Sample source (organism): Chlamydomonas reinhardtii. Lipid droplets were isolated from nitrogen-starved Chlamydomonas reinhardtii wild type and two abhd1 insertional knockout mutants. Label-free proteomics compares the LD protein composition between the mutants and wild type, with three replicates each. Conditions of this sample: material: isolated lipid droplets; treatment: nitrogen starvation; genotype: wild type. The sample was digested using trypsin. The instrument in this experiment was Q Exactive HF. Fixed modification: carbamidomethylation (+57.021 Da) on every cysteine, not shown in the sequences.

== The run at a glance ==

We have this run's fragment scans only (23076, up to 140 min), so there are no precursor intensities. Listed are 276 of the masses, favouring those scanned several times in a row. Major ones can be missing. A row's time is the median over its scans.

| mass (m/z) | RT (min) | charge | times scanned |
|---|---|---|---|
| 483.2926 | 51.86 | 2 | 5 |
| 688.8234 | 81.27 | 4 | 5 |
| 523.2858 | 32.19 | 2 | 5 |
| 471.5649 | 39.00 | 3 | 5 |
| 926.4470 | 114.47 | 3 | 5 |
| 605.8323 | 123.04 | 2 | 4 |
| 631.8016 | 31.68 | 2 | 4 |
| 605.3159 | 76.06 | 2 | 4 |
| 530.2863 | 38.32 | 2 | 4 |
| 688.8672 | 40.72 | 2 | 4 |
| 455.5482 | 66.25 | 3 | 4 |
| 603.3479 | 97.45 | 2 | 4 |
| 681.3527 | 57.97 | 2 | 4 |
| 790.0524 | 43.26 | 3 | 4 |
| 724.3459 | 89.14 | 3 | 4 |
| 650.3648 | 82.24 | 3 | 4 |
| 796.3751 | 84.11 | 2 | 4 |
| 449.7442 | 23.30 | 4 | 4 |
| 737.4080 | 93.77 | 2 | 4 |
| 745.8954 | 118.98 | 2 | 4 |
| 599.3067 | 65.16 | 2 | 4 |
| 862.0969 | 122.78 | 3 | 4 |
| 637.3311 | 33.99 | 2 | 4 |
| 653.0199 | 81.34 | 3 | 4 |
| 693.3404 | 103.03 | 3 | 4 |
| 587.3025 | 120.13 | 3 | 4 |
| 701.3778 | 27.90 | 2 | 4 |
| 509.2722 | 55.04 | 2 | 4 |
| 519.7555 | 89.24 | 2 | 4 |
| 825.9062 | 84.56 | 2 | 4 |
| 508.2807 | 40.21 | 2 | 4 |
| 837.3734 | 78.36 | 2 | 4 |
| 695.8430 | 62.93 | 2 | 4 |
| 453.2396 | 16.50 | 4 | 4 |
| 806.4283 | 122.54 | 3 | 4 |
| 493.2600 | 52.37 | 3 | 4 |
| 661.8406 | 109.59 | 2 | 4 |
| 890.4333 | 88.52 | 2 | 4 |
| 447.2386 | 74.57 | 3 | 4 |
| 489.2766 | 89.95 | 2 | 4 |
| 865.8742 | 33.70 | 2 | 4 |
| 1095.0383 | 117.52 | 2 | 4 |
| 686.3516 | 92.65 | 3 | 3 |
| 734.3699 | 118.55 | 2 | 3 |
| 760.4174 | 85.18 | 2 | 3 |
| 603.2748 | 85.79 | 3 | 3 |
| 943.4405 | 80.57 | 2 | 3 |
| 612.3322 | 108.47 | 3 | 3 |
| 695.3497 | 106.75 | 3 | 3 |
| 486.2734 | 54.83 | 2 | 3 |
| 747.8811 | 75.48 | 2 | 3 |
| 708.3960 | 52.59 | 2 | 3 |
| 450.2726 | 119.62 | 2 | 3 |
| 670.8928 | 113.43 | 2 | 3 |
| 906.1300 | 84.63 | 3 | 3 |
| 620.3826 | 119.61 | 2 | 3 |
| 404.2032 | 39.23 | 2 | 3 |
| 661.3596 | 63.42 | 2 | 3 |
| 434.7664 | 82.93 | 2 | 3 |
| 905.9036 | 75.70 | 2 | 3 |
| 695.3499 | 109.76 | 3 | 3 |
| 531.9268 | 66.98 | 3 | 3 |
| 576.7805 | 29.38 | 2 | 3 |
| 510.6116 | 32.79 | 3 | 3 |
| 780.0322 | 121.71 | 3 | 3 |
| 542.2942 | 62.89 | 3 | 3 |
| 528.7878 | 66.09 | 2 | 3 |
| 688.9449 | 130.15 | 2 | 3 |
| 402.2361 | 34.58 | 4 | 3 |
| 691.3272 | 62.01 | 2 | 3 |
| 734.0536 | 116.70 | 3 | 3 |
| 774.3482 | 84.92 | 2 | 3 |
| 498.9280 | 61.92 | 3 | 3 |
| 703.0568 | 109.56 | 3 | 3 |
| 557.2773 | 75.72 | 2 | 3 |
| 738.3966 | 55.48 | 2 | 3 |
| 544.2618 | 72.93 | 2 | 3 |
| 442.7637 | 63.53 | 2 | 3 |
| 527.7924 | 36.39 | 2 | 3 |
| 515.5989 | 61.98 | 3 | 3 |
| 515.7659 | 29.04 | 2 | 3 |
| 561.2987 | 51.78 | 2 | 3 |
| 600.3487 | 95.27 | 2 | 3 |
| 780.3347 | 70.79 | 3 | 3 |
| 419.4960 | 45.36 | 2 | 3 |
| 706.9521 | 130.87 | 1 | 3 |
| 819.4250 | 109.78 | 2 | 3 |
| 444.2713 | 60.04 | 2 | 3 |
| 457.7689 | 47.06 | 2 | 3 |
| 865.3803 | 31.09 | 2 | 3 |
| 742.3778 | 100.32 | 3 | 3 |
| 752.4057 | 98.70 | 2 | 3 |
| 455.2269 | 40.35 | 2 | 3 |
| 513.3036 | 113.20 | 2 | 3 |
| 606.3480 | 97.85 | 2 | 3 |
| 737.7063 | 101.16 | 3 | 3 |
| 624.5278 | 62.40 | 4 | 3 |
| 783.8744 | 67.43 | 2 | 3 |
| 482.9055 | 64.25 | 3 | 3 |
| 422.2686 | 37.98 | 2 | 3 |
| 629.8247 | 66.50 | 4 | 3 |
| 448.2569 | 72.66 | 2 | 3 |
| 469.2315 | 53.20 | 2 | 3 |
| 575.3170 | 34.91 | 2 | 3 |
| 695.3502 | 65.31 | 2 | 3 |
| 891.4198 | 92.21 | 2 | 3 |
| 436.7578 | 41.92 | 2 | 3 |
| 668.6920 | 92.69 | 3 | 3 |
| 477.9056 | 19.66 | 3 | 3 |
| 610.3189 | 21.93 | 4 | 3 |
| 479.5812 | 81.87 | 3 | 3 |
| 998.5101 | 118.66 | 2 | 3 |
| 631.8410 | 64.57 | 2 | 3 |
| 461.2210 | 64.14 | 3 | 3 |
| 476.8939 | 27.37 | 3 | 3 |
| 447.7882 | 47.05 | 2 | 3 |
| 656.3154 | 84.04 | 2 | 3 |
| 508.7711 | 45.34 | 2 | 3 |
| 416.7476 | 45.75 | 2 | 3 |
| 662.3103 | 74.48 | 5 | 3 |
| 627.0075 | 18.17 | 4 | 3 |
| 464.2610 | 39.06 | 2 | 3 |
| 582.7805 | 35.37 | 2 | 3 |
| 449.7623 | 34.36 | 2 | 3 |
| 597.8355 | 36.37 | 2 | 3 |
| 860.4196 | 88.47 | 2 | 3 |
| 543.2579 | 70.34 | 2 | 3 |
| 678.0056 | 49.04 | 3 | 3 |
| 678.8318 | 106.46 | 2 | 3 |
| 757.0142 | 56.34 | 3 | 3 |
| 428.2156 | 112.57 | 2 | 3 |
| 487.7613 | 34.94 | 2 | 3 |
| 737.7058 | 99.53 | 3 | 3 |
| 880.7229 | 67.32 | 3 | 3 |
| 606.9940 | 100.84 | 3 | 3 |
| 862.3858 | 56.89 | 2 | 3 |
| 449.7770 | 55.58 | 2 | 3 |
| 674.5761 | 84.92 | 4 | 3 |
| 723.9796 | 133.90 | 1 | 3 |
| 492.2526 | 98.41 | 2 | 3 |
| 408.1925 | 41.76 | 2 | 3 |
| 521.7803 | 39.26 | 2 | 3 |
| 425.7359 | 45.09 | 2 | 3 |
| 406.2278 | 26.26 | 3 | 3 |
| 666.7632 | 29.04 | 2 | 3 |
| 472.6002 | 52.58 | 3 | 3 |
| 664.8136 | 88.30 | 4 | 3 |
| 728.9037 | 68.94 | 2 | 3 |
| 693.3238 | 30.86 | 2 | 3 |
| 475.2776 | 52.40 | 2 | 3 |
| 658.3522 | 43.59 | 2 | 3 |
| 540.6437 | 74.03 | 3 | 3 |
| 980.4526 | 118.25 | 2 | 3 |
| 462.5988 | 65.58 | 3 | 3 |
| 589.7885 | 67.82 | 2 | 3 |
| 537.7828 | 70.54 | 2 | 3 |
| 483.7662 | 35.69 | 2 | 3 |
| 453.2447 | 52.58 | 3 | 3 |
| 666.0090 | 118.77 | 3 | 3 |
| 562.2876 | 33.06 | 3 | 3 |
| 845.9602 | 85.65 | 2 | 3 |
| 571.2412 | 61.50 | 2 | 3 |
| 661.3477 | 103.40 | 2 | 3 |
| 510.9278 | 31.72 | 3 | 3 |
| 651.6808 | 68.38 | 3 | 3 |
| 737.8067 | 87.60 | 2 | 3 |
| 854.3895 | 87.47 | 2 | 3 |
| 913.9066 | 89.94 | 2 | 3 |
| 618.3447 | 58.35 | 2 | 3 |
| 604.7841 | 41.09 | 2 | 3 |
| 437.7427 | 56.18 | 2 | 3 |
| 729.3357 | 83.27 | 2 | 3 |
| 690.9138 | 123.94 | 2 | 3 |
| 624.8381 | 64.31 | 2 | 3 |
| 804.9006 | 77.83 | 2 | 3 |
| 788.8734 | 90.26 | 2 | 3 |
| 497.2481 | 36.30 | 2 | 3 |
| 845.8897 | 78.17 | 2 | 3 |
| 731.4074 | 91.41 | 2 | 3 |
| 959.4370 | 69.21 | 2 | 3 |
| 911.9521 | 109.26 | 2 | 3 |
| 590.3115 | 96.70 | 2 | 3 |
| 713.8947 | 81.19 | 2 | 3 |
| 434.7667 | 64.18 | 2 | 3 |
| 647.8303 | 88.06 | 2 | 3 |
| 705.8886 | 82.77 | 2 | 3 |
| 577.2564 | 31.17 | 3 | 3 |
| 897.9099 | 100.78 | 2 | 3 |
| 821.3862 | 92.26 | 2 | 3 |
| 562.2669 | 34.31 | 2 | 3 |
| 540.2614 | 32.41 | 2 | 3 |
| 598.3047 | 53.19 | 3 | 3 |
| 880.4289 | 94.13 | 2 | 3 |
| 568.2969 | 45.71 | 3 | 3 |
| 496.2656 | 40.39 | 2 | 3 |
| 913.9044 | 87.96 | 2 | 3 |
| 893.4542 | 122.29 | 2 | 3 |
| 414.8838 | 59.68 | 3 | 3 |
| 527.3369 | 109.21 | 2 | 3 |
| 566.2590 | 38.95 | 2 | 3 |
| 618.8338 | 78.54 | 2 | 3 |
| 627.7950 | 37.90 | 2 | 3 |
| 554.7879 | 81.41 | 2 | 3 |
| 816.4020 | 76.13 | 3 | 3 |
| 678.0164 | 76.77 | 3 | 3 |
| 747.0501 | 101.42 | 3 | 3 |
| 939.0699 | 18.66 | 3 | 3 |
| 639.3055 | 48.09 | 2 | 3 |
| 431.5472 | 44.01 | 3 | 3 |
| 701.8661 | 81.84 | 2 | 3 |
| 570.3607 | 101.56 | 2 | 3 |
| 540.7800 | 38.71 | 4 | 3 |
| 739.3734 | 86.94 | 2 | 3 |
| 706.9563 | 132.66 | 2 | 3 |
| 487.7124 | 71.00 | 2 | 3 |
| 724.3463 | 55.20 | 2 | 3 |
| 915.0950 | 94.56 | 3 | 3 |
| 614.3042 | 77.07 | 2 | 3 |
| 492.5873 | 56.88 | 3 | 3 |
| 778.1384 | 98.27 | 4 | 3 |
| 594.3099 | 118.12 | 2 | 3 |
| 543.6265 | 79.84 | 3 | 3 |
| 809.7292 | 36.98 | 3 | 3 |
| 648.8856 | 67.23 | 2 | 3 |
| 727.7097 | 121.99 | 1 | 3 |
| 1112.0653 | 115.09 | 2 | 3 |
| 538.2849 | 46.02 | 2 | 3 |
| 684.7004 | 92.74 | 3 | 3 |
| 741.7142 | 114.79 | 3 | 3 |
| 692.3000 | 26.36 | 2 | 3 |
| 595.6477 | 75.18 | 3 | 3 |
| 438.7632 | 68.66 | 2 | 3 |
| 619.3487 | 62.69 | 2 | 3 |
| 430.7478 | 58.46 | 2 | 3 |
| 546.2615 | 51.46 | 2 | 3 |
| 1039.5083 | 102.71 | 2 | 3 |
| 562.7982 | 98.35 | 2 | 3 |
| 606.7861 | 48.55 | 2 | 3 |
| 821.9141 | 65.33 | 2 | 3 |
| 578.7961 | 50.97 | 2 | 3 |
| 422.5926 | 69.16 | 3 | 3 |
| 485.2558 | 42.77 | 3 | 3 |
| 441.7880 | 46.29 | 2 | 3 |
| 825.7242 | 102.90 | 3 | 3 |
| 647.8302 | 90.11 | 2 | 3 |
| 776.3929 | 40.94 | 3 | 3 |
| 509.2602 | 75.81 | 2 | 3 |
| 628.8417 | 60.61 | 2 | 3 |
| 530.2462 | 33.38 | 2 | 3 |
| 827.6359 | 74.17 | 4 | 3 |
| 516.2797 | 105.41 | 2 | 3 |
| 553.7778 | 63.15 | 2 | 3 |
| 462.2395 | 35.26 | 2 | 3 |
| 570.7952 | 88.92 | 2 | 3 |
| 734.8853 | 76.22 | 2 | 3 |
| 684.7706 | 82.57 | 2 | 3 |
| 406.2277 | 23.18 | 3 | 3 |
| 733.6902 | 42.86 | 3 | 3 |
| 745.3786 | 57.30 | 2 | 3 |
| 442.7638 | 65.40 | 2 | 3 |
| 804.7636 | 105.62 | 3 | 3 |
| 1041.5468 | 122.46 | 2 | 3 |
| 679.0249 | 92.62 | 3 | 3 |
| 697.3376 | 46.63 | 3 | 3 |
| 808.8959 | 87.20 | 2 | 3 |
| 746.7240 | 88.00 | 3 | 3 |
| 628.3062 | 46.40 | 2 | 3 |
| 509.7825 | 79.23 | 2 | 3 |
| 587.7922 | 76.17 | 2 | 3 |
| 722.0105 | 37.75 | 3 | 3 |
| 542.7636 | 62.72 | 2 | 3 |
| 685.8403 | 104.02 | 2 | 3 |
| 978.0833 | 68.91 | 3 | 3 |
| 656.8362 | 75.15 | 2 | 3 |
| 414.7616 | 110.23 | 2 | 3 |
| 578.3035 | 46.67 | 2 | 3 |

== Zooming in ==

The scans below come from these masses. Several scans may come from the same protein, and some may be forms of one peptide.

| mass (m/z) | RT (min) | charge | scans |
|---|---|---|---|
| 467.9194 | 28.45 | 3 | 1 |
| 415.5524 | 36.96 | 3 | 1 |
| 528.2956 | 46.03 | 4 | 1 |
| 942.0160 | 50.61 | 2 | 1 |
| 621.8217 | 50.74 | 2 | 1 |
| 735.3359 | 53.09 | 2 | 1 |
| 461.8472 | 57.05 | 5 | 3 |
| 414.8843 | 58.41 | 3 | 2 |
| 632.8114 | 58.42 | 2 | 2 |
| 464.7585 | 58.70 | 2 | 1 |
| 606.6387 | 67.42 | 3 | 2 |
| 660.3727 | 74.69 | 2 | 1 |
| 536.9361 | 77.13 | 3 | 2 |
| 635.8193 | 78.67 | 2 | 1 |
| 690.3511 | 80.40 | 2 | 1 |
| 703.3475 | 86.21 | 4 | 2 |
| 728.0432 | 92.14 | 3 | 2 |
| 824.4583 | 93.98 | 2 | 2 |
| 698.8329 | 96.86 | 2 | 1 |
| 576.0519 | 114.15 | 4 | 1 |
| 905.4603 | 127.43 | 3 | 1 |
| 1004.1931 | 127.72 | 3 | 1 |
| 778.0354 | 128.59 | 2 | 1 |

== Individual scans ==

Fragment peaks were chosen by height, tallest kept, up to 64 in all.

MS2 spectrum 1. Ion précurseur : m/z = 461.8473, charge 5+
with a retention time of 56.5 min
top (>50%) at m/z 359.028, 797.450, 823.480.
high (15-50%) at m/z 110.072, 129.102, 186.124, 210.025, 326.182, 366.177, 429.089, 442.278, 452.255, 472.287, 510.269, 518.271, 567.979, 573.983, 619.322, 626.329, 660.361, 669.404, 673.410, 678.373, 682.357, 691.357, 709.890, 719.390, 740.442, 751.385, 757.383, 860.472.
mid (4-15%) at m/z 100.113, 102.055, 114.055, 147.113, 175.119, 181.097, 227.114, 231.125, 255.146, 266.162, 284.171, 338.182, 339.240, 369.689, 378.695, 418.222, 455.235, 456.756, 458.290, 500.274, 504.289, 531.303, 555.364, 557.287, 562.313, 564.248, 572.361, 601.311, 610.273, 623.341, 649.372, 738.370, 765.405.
Matches:
1. [Acetyl]-AESAGKPLKHLEFVHTYAHK	90%
Protein: Uncharacterized protein (CHLRE_09g405500v5, A0A2K3DF70)
Fragment annotation: 619.32 -> y5, 860.47 -> y14++, 573.98 -> y14+++, 691.36 -> y11++, 129.10 -> y1-H2O, 682.36 -> y11-H2O++, 518.27 -> y4, 110.07 -> immonium H, 339.24 -> KPL internal, 601.31 -> y5-H2O, 738.37 -> y6-H2O, 114.06 -> b1, 369.69 -> y6-H2O++, 557.29 -> y9-H2O++, 266.16 -> y2-H2O, 338.18 -> y3-NH3, 102.06 -> immonium E, 147.11 -> y1, 378.70 -> y6++, 284.17 -> y2

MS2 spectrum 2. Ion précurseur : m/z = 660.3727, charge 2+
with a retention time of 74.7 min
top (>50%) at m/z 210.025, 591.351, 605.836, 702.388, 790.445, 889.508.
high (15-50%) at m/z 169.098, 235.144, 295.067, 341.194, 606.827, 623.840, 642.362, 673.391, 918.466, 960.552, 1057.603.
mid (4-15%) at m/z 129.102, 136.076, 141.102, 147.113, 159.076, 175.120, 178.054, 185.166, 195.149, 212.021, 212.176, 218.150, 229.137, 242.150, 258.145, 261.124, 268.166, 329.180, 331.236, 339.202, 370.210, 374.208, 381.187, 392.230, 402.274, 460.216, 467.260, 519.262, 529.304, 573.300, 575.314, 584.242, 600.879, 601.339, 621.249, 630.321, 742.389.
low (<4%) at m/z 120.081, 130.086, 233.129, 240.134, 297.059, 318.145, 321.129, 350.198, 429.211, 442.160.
Matches:
1. YVPAVAQPYIAK	99%
Protein: Uncharacterized protein (CHLRE_09g405500v5, A0A2K3DF70)
Fragment annotation: 591.35 -> y5, 790.45 -> y7, 889.51 -> y8, 702.39 -> y6-NH3, 1057.60 -> y10, 960.55 -> y9, 169.10 -> PA internal, 235.14 -> a2, 136.08 -> immonium Y, 218.15 -> y2, 268.17 -> VPA internal, 129.10 -> y1-H2O, 339.20 -> PAVA internal, 529.30 -> y10++, 374.21 -> PYI internal, 601.34 -> b6, 467.26 -> PAVAQ internal, 261.12 -> PY internal, 331.24 -> y3, 147.11 -> y1, 141.10 -> PA-CO internal, 242.15 -> AVA internal, 460.22 -> AQPY internal, 370.21 -> AVAQ internal, 130.09 -> y1-NH3, 233.13 -> PY-CO internal

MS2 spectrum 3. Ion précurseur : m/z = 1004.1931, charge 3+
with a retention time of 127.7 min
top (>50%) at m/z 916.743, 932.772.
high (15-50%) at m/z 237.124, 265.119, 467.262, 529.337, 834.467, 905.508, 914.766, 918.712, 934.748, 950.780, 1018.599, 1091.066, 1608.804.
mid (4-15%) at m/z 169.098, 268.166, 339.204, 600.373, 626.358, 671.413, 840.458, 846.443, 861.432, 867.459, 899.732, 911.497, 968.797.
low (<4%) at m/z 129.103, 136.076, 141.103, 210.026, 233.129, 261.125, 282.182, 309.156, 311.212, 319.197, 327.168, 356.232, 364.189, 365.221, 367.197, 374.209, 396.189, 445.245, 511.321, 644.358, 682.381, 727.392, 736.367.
Matches:
1. TYVPAVAQPYIAKAEETCLAYAAPLATK	90%
Protein: Uncharacterized protein (CHLRE_09g405500v5, A0A2K3DF70)
Fragment annotation: 529.34 -> y5, 1608.80 -> y15, 1091.07 -> y20++, 905.51 -> y9, 237.12 -> a2, 265.12 -> b2, 834.47 -> y8, 467.26 -> PAVAQ internal, 1018.60 -> y10, 600.37 -> y6, 268.17 -> VPA internal, 671.41 -> y7, 339.20 -> PAVA internal, 364.19 -> b3, 374.21 -> PYI internal, 282.18 -> APL internal, 445.25 -> PYIA internal, 319.20 -> y3, 511.32 -> y5-H2O, 129.10 -> y1-H2O, 136.08 -> immonium Y

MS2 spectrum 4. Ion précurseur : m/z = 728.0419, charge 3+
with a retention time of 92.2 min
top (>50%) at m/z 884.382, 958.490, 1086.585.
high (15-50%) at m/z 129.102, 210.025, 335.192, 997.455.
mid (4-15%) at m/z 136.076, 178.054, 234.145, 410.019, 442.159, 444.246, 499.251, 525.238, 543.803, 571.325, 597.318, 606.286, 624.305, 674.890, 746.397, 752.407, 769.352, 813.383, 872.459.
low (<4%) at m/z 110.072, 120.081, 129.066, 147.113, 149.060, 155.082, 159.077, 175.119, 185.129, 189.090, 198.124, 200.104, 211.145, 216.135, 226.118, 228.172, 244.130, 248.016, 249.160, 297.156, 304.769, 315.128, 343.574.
Matches:
1. GAADKYYDLVKSTAQHVTSK	99%
Protein: Uncharacterized protein (CHLRE_09g405500v5, A0A2K3DF70)
Fragment annotation: 958.49 -> y9, 1086.59 -> y10, 884.38 -> b8, 997.46 -> b9, 129.10 -> y1-H2O, 335.19 -> y3, 606.29 -> b6, 752.41 -> y7-H2O, 769.35 -> b7, 571.33 -> y5, 543.80 -> y10++, 234.15 -> y2, 136.08 -> immonium Y, 442.16 -> YYD internal, 147.11 -> y1, 129.07 -> b2, 244.13 -> DK internal, 110.07 -> immonium H, 315.13 -> b4, 216.14 -> y2-H2O, 200.10 -> b3, 228.17 -> VK internal

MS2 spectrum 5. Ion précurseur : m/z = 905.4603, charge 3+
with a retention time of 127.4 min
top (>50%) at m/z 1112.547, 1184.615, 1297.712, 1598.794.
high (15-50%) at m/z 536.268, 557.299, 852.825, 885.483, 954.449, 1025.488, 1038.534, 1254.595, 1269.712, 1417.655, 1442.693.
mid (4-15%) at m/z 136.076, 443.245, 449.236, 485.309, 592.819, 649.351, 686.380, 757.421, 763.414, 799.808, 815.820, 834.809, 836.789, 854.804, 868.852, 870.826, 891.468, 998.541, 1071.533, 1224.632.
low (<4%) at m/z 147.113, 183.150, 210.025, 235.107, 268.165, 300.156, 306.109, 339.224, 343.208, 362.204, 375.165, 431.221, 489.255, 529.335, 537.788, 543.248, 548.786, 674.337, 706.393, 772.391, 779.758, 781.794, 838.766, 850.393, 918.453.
Matches:
1. ILRSTDAQLDALYAASASW[Dioxidation]LSSSQK	90%
Protein: Uncharacterized protein (CHLRE_09g405500v5, A0A2K3DF70)
Fragment annotation: 1184.62 -> b11, 1297.71 -> b12, 885.48 -> b8, 954.45 -> y8, 1254.60 -> y12, 1417.66 -> y13, 1025.49 -> y9, 557.30 -> b10++, 1269.71 -> a12, 536.27 -> y5, 686.38 -> b6, 592.82 -> b11++, 649.35 -> y6, 757.42 -> b7, 449.24 -> y4, 443.25 -> b8++, 136.08 -> immonium Y, 362.20 -> y3, 850.39 -> y7-NH3, 548.79 -> b10-NH3++, 300.16 -> LDA internal, 306.11 -> SW[Dioxidation] internal, 431.22 -> y4-H2O, 235.11 -> YA internal, 147.11 -> y1

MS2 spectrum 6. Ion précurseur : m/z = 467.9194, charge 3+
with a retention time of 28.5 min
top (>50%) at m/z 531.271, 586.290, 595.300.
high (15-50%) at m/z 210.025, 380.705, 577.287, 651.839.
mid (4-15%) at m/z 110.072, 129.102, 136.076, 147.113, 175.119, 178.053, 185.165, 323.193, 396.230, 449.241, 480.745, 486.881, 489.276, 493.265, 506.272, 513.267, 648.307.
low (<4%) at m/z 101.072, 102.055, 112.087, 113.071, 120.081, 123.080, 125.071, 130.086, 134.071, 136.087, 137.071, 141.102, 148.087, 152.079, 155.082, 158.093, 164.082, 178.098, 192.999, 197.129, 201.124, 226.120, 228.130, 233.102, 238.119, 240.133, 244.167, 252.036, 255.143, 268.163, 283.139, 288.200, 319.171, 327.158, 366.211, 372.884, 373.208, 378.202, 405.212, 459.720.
Matches:
1. VLQTAEDRGLGSR	99%
Protein: glycerol-3-phosphate dehydrogenase (CHLRE_13g577450v5, A0A2K3D061)
Fragment annotation: 595.30 -> y11++, 586.29 -> y11-H2O++, 531.27 -> y10++, 651.84 -> y12++, 380.71 -> y7++, 175.12 -> y1, 323.19 -> y6++, 480.75 -> y9++, 185.17 -> a2, 489.28 -> y5, 319.17 -> y3, 102.06 -> immonium E, 101.07 -> immonium Q, 112.09 -> immonium R-NH3, 158.09 -> y1-NH3

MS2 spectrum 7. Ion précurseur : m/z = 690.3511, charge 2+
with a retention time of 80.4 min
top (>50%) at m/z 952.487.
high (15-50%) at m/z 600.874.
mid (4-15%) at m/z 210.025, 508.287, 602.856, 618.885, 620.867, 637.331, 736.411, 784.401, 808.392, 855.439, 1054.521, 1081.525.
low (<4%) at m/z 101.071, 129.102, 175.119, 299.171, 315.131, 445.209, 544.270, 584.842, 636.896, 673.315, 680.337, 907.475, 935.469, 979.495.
Matches:
1. LGQEPAFEVYAR	99%
Protein: glycerol-3-phosphate dehydrogenase (CHLRE_13g577450v5, A0A2K3D061)
Fragment annotation: 952.49 -> y8, 1081.53 -> y9, 784.40 -> y6, 508.29 -> y4, 637.33 -> y5, 855.44 -> y7, 935.47 -> y8-NH3, 299.17 -> b3, 175.12 -> y1, 445.21 -> EPAF internal, 315.13 -> GQE internal, 101.07 -> immonium Q

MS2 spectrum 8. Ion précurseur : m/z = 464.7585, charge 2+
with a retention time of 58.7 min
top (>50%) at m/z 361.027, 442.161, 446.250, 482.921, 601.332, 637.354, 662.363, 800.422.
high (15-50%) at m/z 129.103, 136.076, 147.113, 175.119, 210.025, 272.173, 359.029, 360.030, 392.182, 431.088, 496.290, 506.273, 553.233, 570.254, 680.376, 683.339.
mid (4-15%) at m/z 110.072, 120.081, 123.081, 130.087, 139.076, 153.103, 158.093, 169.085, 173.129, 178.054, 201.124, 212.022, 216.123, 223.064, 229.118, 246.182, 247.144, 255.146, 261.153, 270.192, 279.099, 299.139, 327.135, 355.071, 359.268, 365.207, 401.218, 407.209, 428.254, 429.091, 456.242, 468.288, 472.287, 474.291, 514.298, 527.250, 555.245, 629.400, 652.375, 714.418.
Matches:
1. KYYDLVK	99%
Protein: Uncharacterized protein (CHLRE_09g405500v5, A0A2K3DF70)
Fragment annotation: 800.42 -> y6, 442.16 -> YYD internal, 637.35 -> y5, 392.18 -> YDL internal, 129.10 -> y1-H2O, 570.25 -> b4, 553.23 -> b4-NH3, 136.08 -> immonium Y, 147.11 -> y1, 683.34 -> b5, 130.09 -> y1-NH3, 555.25 -> YYDL internal, 474.29 -> y4, 246.18 -> y2, 359.27 -> y3, 456.24 -> precursor-NH3++

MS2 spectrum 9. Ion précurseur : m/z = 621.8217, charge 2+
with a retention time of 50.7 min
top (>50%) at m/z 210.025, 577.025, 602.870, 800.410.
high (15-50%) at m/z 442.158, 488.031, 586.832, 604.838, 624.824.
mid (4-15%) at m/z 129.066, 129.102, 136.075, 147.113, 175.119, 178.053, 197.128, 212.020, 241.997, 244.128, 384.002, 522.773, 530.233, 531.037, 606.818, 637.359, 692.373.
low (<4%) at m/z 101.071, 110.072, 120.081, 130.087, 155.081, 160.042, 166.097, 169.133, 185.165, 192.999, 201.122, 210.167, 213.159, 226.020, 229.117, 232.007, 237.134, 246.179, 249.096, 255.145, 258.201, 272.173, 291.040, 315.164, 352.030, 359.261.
Relative to scan 8, this peptide measures about 314.13 Da heavier. Shared peaks include scan 8's y1, y2, y3, y5 and y6.
Matches:
1. GAADKYYDLVK	99%
Protein: Uncharacterized protein (CHLRE_09g405500v5, A0A2K3DF70)
Fragment annotation: 800.41 -> y6, 129.10 -> y1-H2O, 147.11 -> y1, 637.36 -> y5, 136.08 -> immonium Y, 129.07 -> b2, 130.09 -> y1-NH3, 359.26 -> y3, 101.07 -> a2, 246.18 -> y2

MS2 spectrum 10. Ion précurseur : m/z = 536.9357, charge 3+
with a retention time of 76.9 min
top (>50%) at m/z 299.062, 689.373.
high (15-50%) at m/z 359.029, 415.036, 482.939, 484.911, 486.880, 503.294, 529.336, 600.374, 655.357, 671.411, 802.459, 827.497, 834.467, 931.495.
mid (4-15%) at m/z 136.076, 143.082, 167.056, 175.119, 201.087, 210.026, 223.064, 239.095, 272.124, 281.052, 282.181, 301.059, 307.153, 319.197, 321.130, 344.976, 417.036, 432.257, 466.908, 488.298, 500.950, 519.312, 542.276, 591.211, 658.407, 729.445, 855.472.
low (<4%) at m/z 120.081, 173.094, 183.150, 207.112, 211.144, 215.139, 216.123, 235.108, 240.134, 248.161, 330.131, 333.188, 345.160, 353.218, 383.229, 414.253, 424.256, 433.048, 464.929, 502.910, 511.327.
Against scan 3, the neutral mass is about 1401.77 Da lighter. Shared peaks include scan 3's y3, y5, y6, y7 and y8.
Matches:
1. AEETCLAYAAPLATK	99%
Protein: Uncharacterized protein (CHLRE_09g405500v5, A0A2K3DF70)
Fragment annotation: 529.34 -> y5, 671.41 -> y7, 834.47 -> y8, 600.37 -> y6, 136.08 -> immonium Y, 319.20 -> y3, 282.18 -> APL internal, 591.21 -> b5, 201.09 -> b2, 173.09 -> a2, 353.22 -> AAPL internal, 248.16 -> y2, 511.33 -> y5-H2O, 240.13 -> AAP internal, 383.23 -> PLAT internal, 330.13 -> b3, 345.16 -> CLA internal

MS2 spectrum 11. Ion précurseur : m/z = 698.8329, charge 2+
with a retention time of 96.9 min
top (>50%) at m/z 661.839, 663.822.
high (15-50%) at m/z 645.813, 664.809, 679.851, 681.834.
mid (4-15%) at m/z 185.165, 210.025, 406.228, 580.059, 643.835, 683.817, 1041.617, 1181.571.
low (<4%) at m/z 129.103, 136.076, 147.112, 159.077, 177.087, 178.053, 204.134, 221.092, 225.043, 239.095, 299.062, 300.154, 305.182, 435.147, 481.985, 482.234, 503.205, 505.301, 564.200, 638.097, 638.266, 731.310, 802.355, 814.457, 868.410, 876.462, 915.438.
Matches:
1. STDAQLDALYAASA	75%
2. something else	25%
Protein: Uncharacterized protein (CHLRE_09g405500v5, A0A2K3DF70), if the peptide is right
Fragment annotation: 915.44 -> b9, 136.08 -> immonium Y, 876.46 -> y9-H2O, 802.36 -> b8, 731.31 -> b7, 177.09 -> y2, 482.23 -> y5, 503.21 -> b5, 159.08 -> y2-H2O

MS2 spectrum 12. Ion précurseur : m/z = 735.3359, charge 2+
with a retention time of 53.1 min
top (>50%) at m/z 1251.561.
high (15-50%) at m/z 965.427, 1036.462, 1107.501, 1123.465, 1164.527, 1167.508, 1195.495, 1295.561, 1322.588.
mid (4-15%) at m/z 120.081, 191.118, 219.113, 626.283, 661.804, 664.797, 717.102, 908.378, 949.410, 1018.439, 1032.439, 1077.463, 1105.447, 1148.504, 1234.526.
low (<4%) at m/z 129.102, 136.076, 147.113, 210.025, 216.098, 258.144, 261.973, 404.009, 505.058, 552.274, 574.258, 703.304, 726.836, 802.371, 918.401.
Matches:
1. FASGAAYVEGGYQK + a sodium ion in place of a proton (+21.982 Da) (site open)	90%
Protein: Uncharacterized protein (CHLRE_09g405500v5, A0A2K3DF70)
Fragment annotation: 1251.56 -> y12, 1036.46 -> y9, 1167.51 -> a12, 1322.59 -> y13, 1164.53 -> y11, 965.43 -> y8, 1107.50 -> y10, 1195.50 -> b12, 1234.53 -> y12-NH3, 1032.44 -> b11, 191.12 -> a2, 120.08 -> immonium F, 626.28 -> y12++, 219.11 -> b2, 661.80 -> y13++, 918.40 -> b9, 574.26 -> y11-NH3++, 726.84 -> precursor-NH3++, 802.37 -> y7, 258.14 -> y2-NH3, 129.10 -> y1-H2O, 703.30 -> y6, 552.27 -> y5, 147.11 -> y1, 216.10 -> ASG internal, 136.08 -> immonium Y

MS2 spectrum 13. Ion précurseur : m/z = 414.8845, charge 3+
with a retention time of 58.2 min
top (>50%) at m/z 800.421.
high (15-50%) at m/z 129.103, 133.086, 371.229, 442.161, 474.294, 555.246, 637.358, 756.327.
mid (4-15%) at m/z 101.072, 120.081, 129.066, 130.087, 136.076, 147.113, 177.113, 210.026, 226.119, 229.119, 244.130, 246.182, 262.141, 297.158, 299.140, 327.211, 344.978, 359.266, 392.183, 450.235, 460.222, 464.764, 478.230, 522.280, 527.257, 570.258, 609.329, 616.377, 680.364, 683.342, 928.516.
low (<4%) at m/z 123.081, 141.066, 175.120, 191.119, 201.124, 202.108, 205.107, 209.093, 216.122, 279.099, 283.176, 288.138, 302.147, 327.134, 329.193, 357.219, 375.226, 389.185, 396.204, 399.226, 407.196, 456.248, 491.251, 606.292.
The same neutral mass as scan 9, in a different charge state, but 7 min later. Shared peaks include that scan's b2, y1, y2, y3, y5 and y6.
Matches:
1. GAADKYYDLVK	99%
Protein: Uncharacterized protein (CHLRE_09g405500v5, A0A2K3DF70)
Fragment annotation: 800.42 -> y6, 637.36 -> y5, 442.16 -> YYD internal, 129.10 -> y1-H2O, 474.29 -> y4, 555.25 -> YYDL internal, 392.18 -> YDL internal, 928.52 -> y7, 147.11 -> y1, 478.23 -> ADKY internal, 359.27 -> y3, 101.07 -> a2, 246.18 -> y2, 129.07 -> b2, 522.28 -> y8++, 244.13 -> DK internal, 570.26 -> DKYY internal, 464.76 -> y7++, 136.08 -> immonium Y, 130.09 -> y1-NH3, 229.12 -> DL internal, 299.14 -> YY-CO internal, 201.12 -> DL-CO internal, 491.25 -> YDLV internal, 279.10 -> YD internal, 606.29 -> b6, 407.20 -> DKY internal, 456.25 -> y7-NH3++, 327.13 -> YY internal

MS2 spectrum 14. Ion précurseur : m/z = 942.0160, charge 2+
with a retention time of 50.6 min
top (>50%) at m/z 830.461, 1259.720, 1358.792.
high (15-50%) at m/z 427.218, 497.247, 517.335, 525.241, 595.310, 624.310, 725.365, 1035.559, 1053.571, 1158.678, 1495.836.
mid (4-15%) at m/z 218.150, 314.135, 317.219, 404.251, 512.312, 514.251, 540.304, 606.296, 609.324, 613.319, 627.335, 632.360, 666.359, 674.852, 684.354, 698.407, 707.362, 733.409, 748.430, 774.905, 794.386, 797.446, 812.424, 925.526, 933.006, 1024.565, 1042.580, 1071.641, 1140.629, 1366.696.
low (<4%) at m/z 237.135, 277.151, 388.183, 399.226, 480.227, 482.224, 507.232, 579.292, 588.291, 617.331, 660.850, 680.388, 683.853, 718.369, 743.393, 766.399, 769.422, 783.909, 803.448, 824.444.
Matches:
1. STAQHVTSKLPTDLSVAK	99%
Protein: Uncharacterized protein (CHLRE_09g405500v5, A0A2K3DF70)
Fragment annotation: 1259.72 -> y12, 830.46 -> y8, 1358.79 -> y13, 624.31 -> b6, 1035.56 -> b10-H2O, 525.24 -> b5, 1053.57 -> b10, 1495.84 -> y14, 1158.68 -> y11, 517.34 -> y5, 497.25 -> a5, 427.22 -> LPTD internal, 1366.70 -> b13, 404.25 -> y4, 933.01 -> precursor-H2O++, 314.14 -> PTD internal, 1071.64 -> y10, 774.91 -> b15-H2O++, 748.43 -> y14++, 794.39 -> b8-H2O, 514.25 -> PTDLS internal, 613.32 -> PTDLSV internal, 632.36 -> y6, 218.15 -> y2, 606.30 -> b6-H2O, 317.22 -> y3, 674.85 -> b13-H2O++, 733.41 -> y7, 507.23 -> b5-H2O, 783.91 -> b15++, 824.44 -> b16-H2O++, 683.85 -> b13++, 388.18 -> b4, 803.45 -> y15-H2O++, 237.14 -> HV internal, 617.33 -> b12-H2O++

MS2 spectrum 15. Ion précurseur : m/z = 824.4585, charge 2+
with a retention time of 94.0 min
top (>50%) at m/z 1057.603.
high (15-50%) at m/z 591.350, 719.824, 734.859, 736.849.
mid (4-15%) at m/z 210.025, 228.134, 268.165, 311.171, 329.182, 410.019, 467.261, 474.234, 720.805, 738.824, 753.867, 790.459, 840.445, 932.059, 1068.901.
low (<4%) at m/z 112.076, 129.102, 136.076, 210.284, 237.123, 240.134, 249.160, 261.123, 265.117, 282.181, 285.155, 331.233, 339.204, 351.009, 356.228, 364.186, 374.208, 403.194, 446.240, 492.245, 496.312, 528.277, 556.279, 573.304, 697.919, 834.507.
Against scan 2, this peptide measures about 328.17 Da heavier. Recurring here: scan 2's y3, y5 and y10.
Matches:
1. AK[Formyl]TYVPAVAQPYIAK	85%
2. [Formyl]-AKTYVPAVAQPYIAK	5%
Protein: Uncharacterized protein (CHLRE_09g405500v5, A0A2K3DF70)
Fragment annotation (first sequence): 1057.60 -> y10, 591.35 -> y5, 311.17 -> b3-H2O, 329.18 -> b3, 467.26 -> PAVAQ internal, 228.13 -> b2, 474.23 -> b4-H2O, 268.17 -> VPA internal, 573.30 -> b5-H2O, 265.12 -> TY internal, 374.21 -> PYI internal, 237.12 -> TY-CO internal, 492.25 -> b4, 136.08 -> immonium Y, 364.19 -> TYV internal, 261.12 -> PY internal, 339.20 -> PAVA internal, 331.23 -> y3, 129.10 -> y1-H2O

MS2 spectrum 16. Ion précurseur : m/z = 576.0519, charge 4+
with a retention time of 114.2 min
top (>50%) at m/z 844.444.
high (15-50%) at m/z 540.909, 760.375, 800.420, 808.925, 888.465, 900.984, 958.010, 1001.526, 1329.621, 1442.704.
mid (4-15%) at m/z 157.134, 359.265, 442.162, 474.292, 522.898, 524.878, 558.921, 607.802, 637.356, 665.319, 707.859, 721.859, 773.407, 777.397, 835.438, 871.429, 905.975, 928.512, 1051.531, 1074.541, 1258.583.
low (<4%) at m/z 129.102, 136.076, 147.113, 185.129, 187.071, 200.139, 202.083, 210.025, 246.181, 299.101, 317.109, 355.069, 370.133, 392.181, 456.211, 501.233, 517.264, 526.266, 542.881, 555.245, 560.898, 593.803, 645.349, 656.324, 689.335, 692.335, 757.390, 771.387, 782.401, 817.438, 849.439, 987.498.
Relative to scan 13, this peptide measures about 1058.55 Da heavier. Shared peaks include scan 13's y1, y2, y3, y4, y5, y6 and y7.
Matches:
1. LADSNIAAFRGAADKYYDLVK	99%
Protein: Uncharacterized protein (CHLRE_09g405500v5, A0A2K3DF70)
Fragment annotation: 844.44 -> y15++, 808.93 -> y14++, 900.98 -> y16++, 800.42 -> y6, 958.01 -> y17++, 1001.53 -> y18++, 637.36 -> y5, 928.51 -> y7, 835.44 -> y15-H2O++, 773.41 -> y13++, 157.13 -> a2, 359.27 -> y3, 442.16 -> YYD internal, 474.29 -> y4, 317.11 -> DSN internal, 202.08 -> SN internal, 185.13 -> b2, 555.25 -> YYDL internal, 147.11 -> y1, 246.18 -> y2, 501.23 -> b5, 299.10 -> DSN-H2O internal, 392.18 -> YDL internal, 129.10 -> y1-H2O, 782.40 -> y6-H2O, 136.08 -> immonium Y, 187.07 -> AD internal

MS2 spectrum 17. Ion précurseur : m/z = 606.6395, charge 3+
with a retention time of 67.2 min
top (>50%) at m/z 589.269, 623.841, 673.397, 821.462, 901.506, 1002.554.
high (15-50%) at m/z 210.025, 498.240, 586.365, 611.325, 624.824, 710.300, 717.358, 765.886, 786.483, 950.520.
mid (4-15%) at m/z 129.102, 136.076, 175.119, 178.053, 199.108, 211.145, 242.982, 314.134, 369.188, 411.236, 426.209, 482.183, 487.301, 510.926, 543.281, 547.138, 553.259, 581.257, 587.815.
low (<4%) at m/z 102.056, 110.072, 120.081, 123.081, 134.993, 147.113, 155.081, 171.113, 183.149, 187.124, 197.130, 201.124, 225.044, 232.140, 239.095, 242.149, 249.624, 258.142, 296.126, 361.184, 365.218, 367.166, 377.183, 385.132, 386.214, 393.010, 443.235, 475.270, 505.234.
Matches:
1. VSTPPGDDVEPLIHEGR	99%
Protein: Bidirectional sugar transporter SWEET (CHLRE_06g275000v5, A0A2K3DNK5)
Fragment annotation: 821.46 -> y7, 765.89 -> y14++, 611.33 -> y5, 498.24 -> y4, 950.52 -> y8, 717.36 -> y13++, 175.12 -> y1, 411.24 -> y7++, 581.26 -> PPGDDV internal, 510.93 -> y14+++, 361.18 -> y3, 385.13 -> PGDD internal, 249.62 -> y4++, 110.07 -> immonium H, 232.14 -> y2, 102.06 -> immonium E

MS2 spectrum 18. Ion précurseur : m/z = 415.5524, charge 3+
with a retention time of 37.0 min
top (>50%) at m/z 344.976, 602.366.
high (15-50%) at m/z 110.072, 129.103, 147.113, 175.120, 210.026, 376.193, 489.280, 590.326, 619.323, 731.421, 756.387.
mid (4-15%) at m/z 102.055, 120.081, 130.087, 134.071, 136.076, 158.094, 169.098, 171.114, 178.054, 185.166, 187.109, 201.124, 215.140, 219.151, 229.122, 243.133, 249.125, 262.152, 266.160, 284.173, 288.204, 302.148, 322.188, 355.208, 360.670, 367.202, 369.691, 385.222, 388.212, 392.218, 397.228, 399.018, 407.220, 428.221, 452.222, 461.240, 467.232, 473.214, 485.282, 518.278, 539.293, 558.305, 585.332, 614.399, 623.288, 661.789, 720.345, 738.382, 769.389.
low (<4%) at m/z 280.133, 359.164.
Relative to scan 1, this peptide measures about 1060.56 Da lighter. Recurring here: that scan's y1, y2, y4 and y5.
Matches:
1. LEFVHTYAHK	99%
Protein: Uncharacterized protein (CHLRE_09g405500v5, A0A2K3DF70)
Fragment annotation: 619.32 -> y5, 756.39 -> y6, 489.28 -> b4, 129.10 -> y1-H2O, 110.07 -> immonium H, 147.11 -> y1, 215.14 -> a2, 355.21 -> y3, 738.38 -> y6-H2O, 284.17 -> y2, 518.28 -> y4, 130.09 -> y1-NH3, 136.08 -> immonium Y, 120.08 -> immonium F, 473.21 -> HTYA internal, 369.69 -> y6-H2O++, 243.13 -> b2, 428.22 -> y7++, 102.06 -> immonium E, 266.16 -> y2-H2O

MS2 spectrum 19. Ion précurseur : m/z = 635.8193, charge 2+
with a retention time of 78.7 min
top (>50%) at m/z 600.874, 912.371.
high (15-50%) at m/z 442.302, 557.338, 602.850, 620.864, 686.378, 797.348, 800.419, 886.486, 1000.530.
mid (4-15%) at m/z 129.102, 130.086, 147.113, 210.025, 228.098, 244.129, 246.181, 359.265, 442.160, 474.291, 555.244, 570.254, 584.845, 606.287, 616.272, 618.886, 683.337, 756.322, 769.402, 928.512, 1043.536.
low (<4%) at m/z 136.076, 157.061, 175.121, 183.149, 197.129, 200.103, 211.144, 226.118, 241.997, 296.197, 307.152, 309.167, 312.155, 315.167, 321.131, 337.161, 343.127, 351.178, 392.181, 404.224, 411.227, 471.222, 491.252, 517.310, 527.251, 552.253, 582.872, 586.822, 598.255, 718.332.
Relative to scan 13, this peptide measures about 27.99 Da heavier. Recurring here: that scan's y1, y2, y3, y4, y6 and y7. Moved by the same mass: that scan's b2 to 157.06.
Matches:
1. [Formyl]-GAADKYYDLVK	90%
Protein: Uncharacterized protein (CHLRE_09g405500v5, A0A2K3DF70)
Fragment annotation: 912.37 -> b8, 800.42 -> y6, 797.35 -> b7, 616.27 -> b6-H2O, 442.16 -> YYD internal, 1043.54 -> y8, 928.51 -> y7, 129.10 -> y1-H2O, 147.11 -> y1, 246.18 -> y2, 570.25 -> DKYY internal, 130.09 -> y1-NH3, 228.10 -> b3, 555.24 -> YYDL internal, 359.27 -> y3, 474.29 -> y4, 392.18 -> YDL internal, 471.22 -> b5, 136.08 -> immonium Y, 200.10 -> a3, 157.06 -> b2, 315.17 -> ADK internal, 343.13 -> b4, 491.25 -> YDLV internal

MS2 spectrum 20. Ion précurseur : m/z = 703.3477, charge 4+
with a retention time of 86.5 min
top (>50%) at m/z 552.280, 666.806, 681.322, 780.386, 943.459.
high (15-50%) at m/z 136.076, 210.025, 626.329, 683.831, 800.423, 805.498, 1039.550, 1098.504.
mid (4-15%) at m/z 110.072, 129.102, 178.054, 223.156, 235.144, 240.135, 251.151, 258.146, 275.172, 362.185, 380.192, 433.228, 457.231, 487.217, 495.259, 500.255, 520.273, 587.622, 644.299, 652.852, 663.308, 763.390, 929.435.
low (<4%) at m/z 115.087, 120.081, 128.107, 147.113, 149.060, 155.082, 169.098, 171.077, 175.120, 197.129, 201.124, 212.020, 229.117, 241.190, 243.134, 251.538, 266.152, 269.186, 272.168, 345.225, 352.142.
Matches:
1. HLEFVHTYAHKFASGAAYVEGGYQK	90%
Protein: Uncharacterized protein (CHLRE_09g405500v5, A0A2K3DF70)
Fragment annotation: 681.32 -> y6, 780.39 -> y7, 552.28 -> y5, 943.46 -> y8, 626.33 -> b5, 136.08 -> immonium Y, 251.15 -> b2, 663.31 -> y6-H2O, 763.39 -> b6, 495.26 -> y4, 110.07 -> immonium H, 223.16 -> a2, 258.15 -> y2-NH3, 380.19 -> b3, 129.10 -> y1-H2O, 362.19 -> b3-H2O, 275.17 -> y2, 147.11 -> y1, 120.08 -> immonium F, 229.12 -> VE internal, 201.12 -> VE-CO internal, 243.13 -> LE internal

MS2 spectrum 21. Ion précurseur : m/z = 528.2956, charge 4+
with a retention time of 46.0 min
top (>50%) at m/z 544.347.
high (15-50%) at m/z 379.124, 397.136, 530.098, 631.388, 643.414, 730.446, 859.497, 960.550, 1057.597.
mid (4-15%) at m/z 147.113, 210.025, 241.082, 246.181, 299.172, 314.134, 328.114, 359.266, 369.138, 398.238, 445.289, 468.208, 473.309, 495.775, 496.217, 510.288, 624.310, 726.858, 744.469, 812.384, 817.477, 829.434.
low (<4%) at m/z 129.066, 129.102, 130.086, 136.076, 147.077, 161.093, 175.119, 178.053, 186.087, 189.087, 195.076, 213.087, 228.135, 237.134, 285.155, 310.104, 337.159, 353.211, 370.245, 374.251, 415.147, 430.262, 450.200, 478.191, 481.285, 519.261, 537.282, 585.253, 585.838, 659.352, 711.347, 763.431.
Relative to scan 14, this peptide measures about 227.14 Da heavier. The peaks in common include that scan's b6. Shifted by that mass: scan 14's y2 to 445.29 (y4 here), y4 to 631.39 (y6 here), y5 to 744.47 (y7 here), y6 to 859.50 (y8 here), y7 to 960.55 (y9 here).
Matches:
1. STAQHVTSKLPTDLSVAKAR	99%
Protein: Uncharacterized protein (CHLRE_09g405500v5, A0A2K3DF70)
Fragment annotation: 1057.60 -> y10, 960.55 -> y9, 859.50 -> y8, 631.39 -> y6, 445.29 -> y4, 812.38 -> b8, 744.47 -> y7, 624.31 -> b6, 314.13 -> PTD internal, 370.25 -> VAKA internal, 337.16 -> AQH internal, 374.25 -> y3, 585.84 -> y11++, 430.26 -> TSKL internal, 189.09 -> b2, 175.12 -> y1, 237.13 -> HV internal, 161.09 -> a2

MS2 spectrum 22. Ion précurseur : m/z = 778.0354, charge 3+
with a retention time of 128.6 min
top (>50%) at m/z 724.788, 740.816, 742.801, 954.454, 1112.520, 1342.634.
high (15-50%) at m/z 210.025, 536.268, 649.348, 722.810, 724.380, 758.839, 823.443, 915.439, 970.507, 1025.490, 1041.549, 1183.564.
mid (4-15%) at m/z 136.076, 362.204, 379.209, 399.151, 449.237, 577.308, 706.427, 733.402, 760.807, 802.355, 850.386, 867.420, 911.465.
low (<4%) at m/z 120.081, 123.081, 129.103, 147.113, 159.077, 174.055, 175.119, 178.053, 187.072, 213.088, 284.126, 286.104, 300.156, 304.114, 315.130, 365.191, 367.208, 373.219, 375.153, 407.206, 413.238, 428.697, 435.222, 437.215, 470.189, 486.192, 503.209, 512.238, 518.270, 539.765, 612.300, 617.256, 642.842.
Compared with scan 5, the neutral mass is about 382.27 Da lighter. Recurring here: that scan's y1, y3, y4, y5, y6, y8 and y9. Moved by the same mass: scan 5's b7 to 375.15 (b4 here), b8 to 503.21 (b5 here), b11 to 802.36 (b8 here), b12 to 915.44 (b9 here).
Matches:
1. STDAQLDALYAASASW[Dioxidation]LSSSQK	90%
Protein: Uncharacterized protein (CHLRE_09g405500v5, A0A2K3DF70)
Fragment annotation: 954.45 -> y8, 1112.52 -> y10, 1025.49 -> y9, 1183.56 -> y11, 649.35 -> y6, 536.27 -> y5, 915.44 -> b9, 449.24 -> y4, 136.08 -> immonium Y, 802.36 -> b8, 850.39 -> y7-NH3, 867.42 -> y7, 362.20 -> y3, 503.21 -> b5, 300.16 -> LDA internal, 304.11 -> b3, 129.10 -> y1-H2O, 315.13 -> DAQ internal, 375.15 -> b4, 147.11 -> y1, 413.24 -> LDAL internal, 286.10 -> b3-H2O

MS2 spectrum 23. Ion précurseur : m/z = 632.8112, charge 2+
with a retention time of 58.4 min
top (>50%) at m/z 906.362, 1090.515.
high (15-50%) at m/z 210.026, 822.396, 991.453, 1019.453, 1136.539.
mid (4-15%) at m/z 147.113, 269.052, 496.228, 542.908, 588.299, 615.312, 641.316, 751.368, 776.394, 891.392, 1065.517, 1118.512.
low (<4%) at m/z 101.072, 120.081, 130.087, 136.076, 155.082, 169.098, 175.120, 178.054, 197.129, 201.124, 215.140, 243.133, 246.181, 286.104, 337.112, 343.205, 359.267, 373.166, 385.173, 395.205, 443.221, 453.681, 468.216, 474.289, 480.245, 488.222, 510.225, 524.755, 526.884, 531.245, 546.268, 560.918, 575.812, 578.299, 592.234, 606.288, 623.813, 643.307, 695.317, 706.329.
Compared with scan 13, this peptide measures about 21.98 Da heavier. The peaks in common include scan 13's b6, y1, y2 and y3. Shifted by that mass: scan 13's y6 to 822.40.
Matches:
1. GAADKYYDLVK and a sodium ion in place of a proton (+21.982 Da), position not fixed by the fragments	90%
Protein: Uncharacterized protein (CHLRE_09g405500v5, A0A2K3DF70)
Fragment annotation: 906.36 -> b8, 1090.52 -> a10, 1019.45 -> b9, 991.45 -> a9, 1136.54 -> y9, 822.40 -> y6, 1118.51 -> b10, 1065.52 -> y8, 147.11 -> y1, 641.32 -> y5-H2O, 246.18 -> y2, 606.29 -> b6, 453.68 -> b8++, 130.09 -> y1-NH3, 510.23 -> b9++, 592.23 -> KYYD[Cation:Na] internal, 385.17 -> b7++, 359.27 -> y3, 136.08 -> immonium Y, 623.81 -> precursor-H2O++, 101.07 -> a2, 524.76 -> y8-NH3++, 443.22 -> b5

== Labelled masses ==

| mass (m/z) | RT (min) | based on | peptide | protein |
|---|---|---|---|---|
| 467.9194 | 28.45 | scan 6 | VLQTAEDRGLGSR | glycerol-3-phosphate dehydrogenase (A0A2K3D061) |
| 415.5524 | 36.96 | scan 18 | LEFVHTYAHK | Uncharacterized protein (A0A2K3DF70) |
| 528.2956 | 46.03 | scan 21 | STAQHVTSKLPTDLSVAKAR | Uncharacterized protein (A0A2K3DF70) |
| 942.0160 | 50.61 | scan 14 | STAQHVTSKLPTDLSVAK | Uncharacterized protein (A0A2K3DF70) |
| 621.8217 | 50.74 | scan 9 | GAADKYYDLVK | Uncharacterized protein (A0A2K3DF70) |
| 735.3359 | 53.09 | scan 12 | FASGAAYVEGGYQK plus a sodium ion in place of a proton (+21.982 Da), site not determined | Uncharacterized protein (A0A2K3DF70) |
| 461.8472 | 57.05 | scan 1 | [Acetyl]-AESAGKPLKHLEFVHTYAHK | Uncharacterized protein (A0A2K3DF70) |
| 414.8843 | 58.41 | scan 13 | GAADKYYDLVK | Uncharacterized protein (A0A2K3DF70) |
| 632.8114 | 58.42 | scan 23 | GAADKYYDLVK with a sodium ion in place of a proton (+21.982 Da); the site is not settled | Uncharacterized protein (A0A2K3DF70) |
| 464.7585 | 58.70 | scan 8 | KYYDLVK | Uncharacterized protein (A0A2K3DF70) |
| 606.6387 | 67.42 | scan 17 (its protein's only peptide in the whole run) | VSTPPGDDVEPLIHEGR | Bidirectional sugar transporter SWEET (A0A2K3DNK5) (rests on one peptide) |
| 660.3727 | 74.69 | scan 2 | YVPAVAQPYIAK | Uncharacterized protein (A0A2K3DF70) |
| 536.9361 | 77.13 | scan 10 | AEETCLAYAAPLATK | Uncharacterized protein (A0A2K3DF70) |
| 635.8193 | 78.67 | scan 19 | [Formyl]-GAADKYYDLVK | Uncharacterized protein (A0A2K3DF70) |
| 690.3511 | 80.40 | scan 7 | LGQEPAFEVYAR | glycerol-3-phosphate dehydrogenase (A0A2K3D061) |
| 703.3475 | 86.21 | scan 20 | HLEFVHTYAHKFASGAAYVEGGYQK | Uncharacterized protein (A0A2K3DF70) |
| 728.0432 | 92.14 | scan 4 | GAADKYYDLVKSTAQHVTSK | Uncharacterized protein (A0A2K3DF70) |
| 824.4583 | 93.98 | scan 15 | AK[Formyl]TYVPAVAQPYIAK (site uncertain) | Uncharacterized protein (A0A2K3DF70) |
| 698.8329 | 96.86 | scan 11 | STDAQLDALYAASA (uncertain) | Uncharacterized protein (A0A2K3DF70), if the peptide is right |
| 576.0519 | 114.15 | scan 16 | LADSNIAAFRGAADKYYDLVK | Uncharacterized protein (A0A2K3DF70) |
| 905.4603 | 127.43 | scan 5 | ILRSTDAQLDALYAASASW[Dioxidation]LSSSQK | Uncharacterized protein (A0A2K3DF70) |
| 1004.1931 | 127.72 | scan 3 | TYVPAVAQPYIAKAEETCLAYAAPLATK | Uncharacterized protein (A0A2K3DF70) |
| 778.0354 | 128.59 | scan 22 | STDAQLDALYAASASW[Dioxidation]LSSSQK | Uncharacterized protein (A0A2K3DF70) |

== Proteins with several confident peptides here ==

- Scans 1, 2, 3, 4, 5, 8, 9, 10, 12, 13, 14, 15, 16, 18, 19, 20, 21, 22 and 23: 16 peptides of Uncharacterized protein (CHLRE_09g405500v5, A0A2K3DF70). These scans cover residues 2-65 and 73-138 of its 255 residues. Scan 11 may belong here too.
- Scans 6 and 7: 2 peptides of glycerol-3-phosphate dehydrogenase (CHLRE_13g577450v5, A0A2K3D061). These scans cover residues 318-329 and 589-601 of its 708 residues.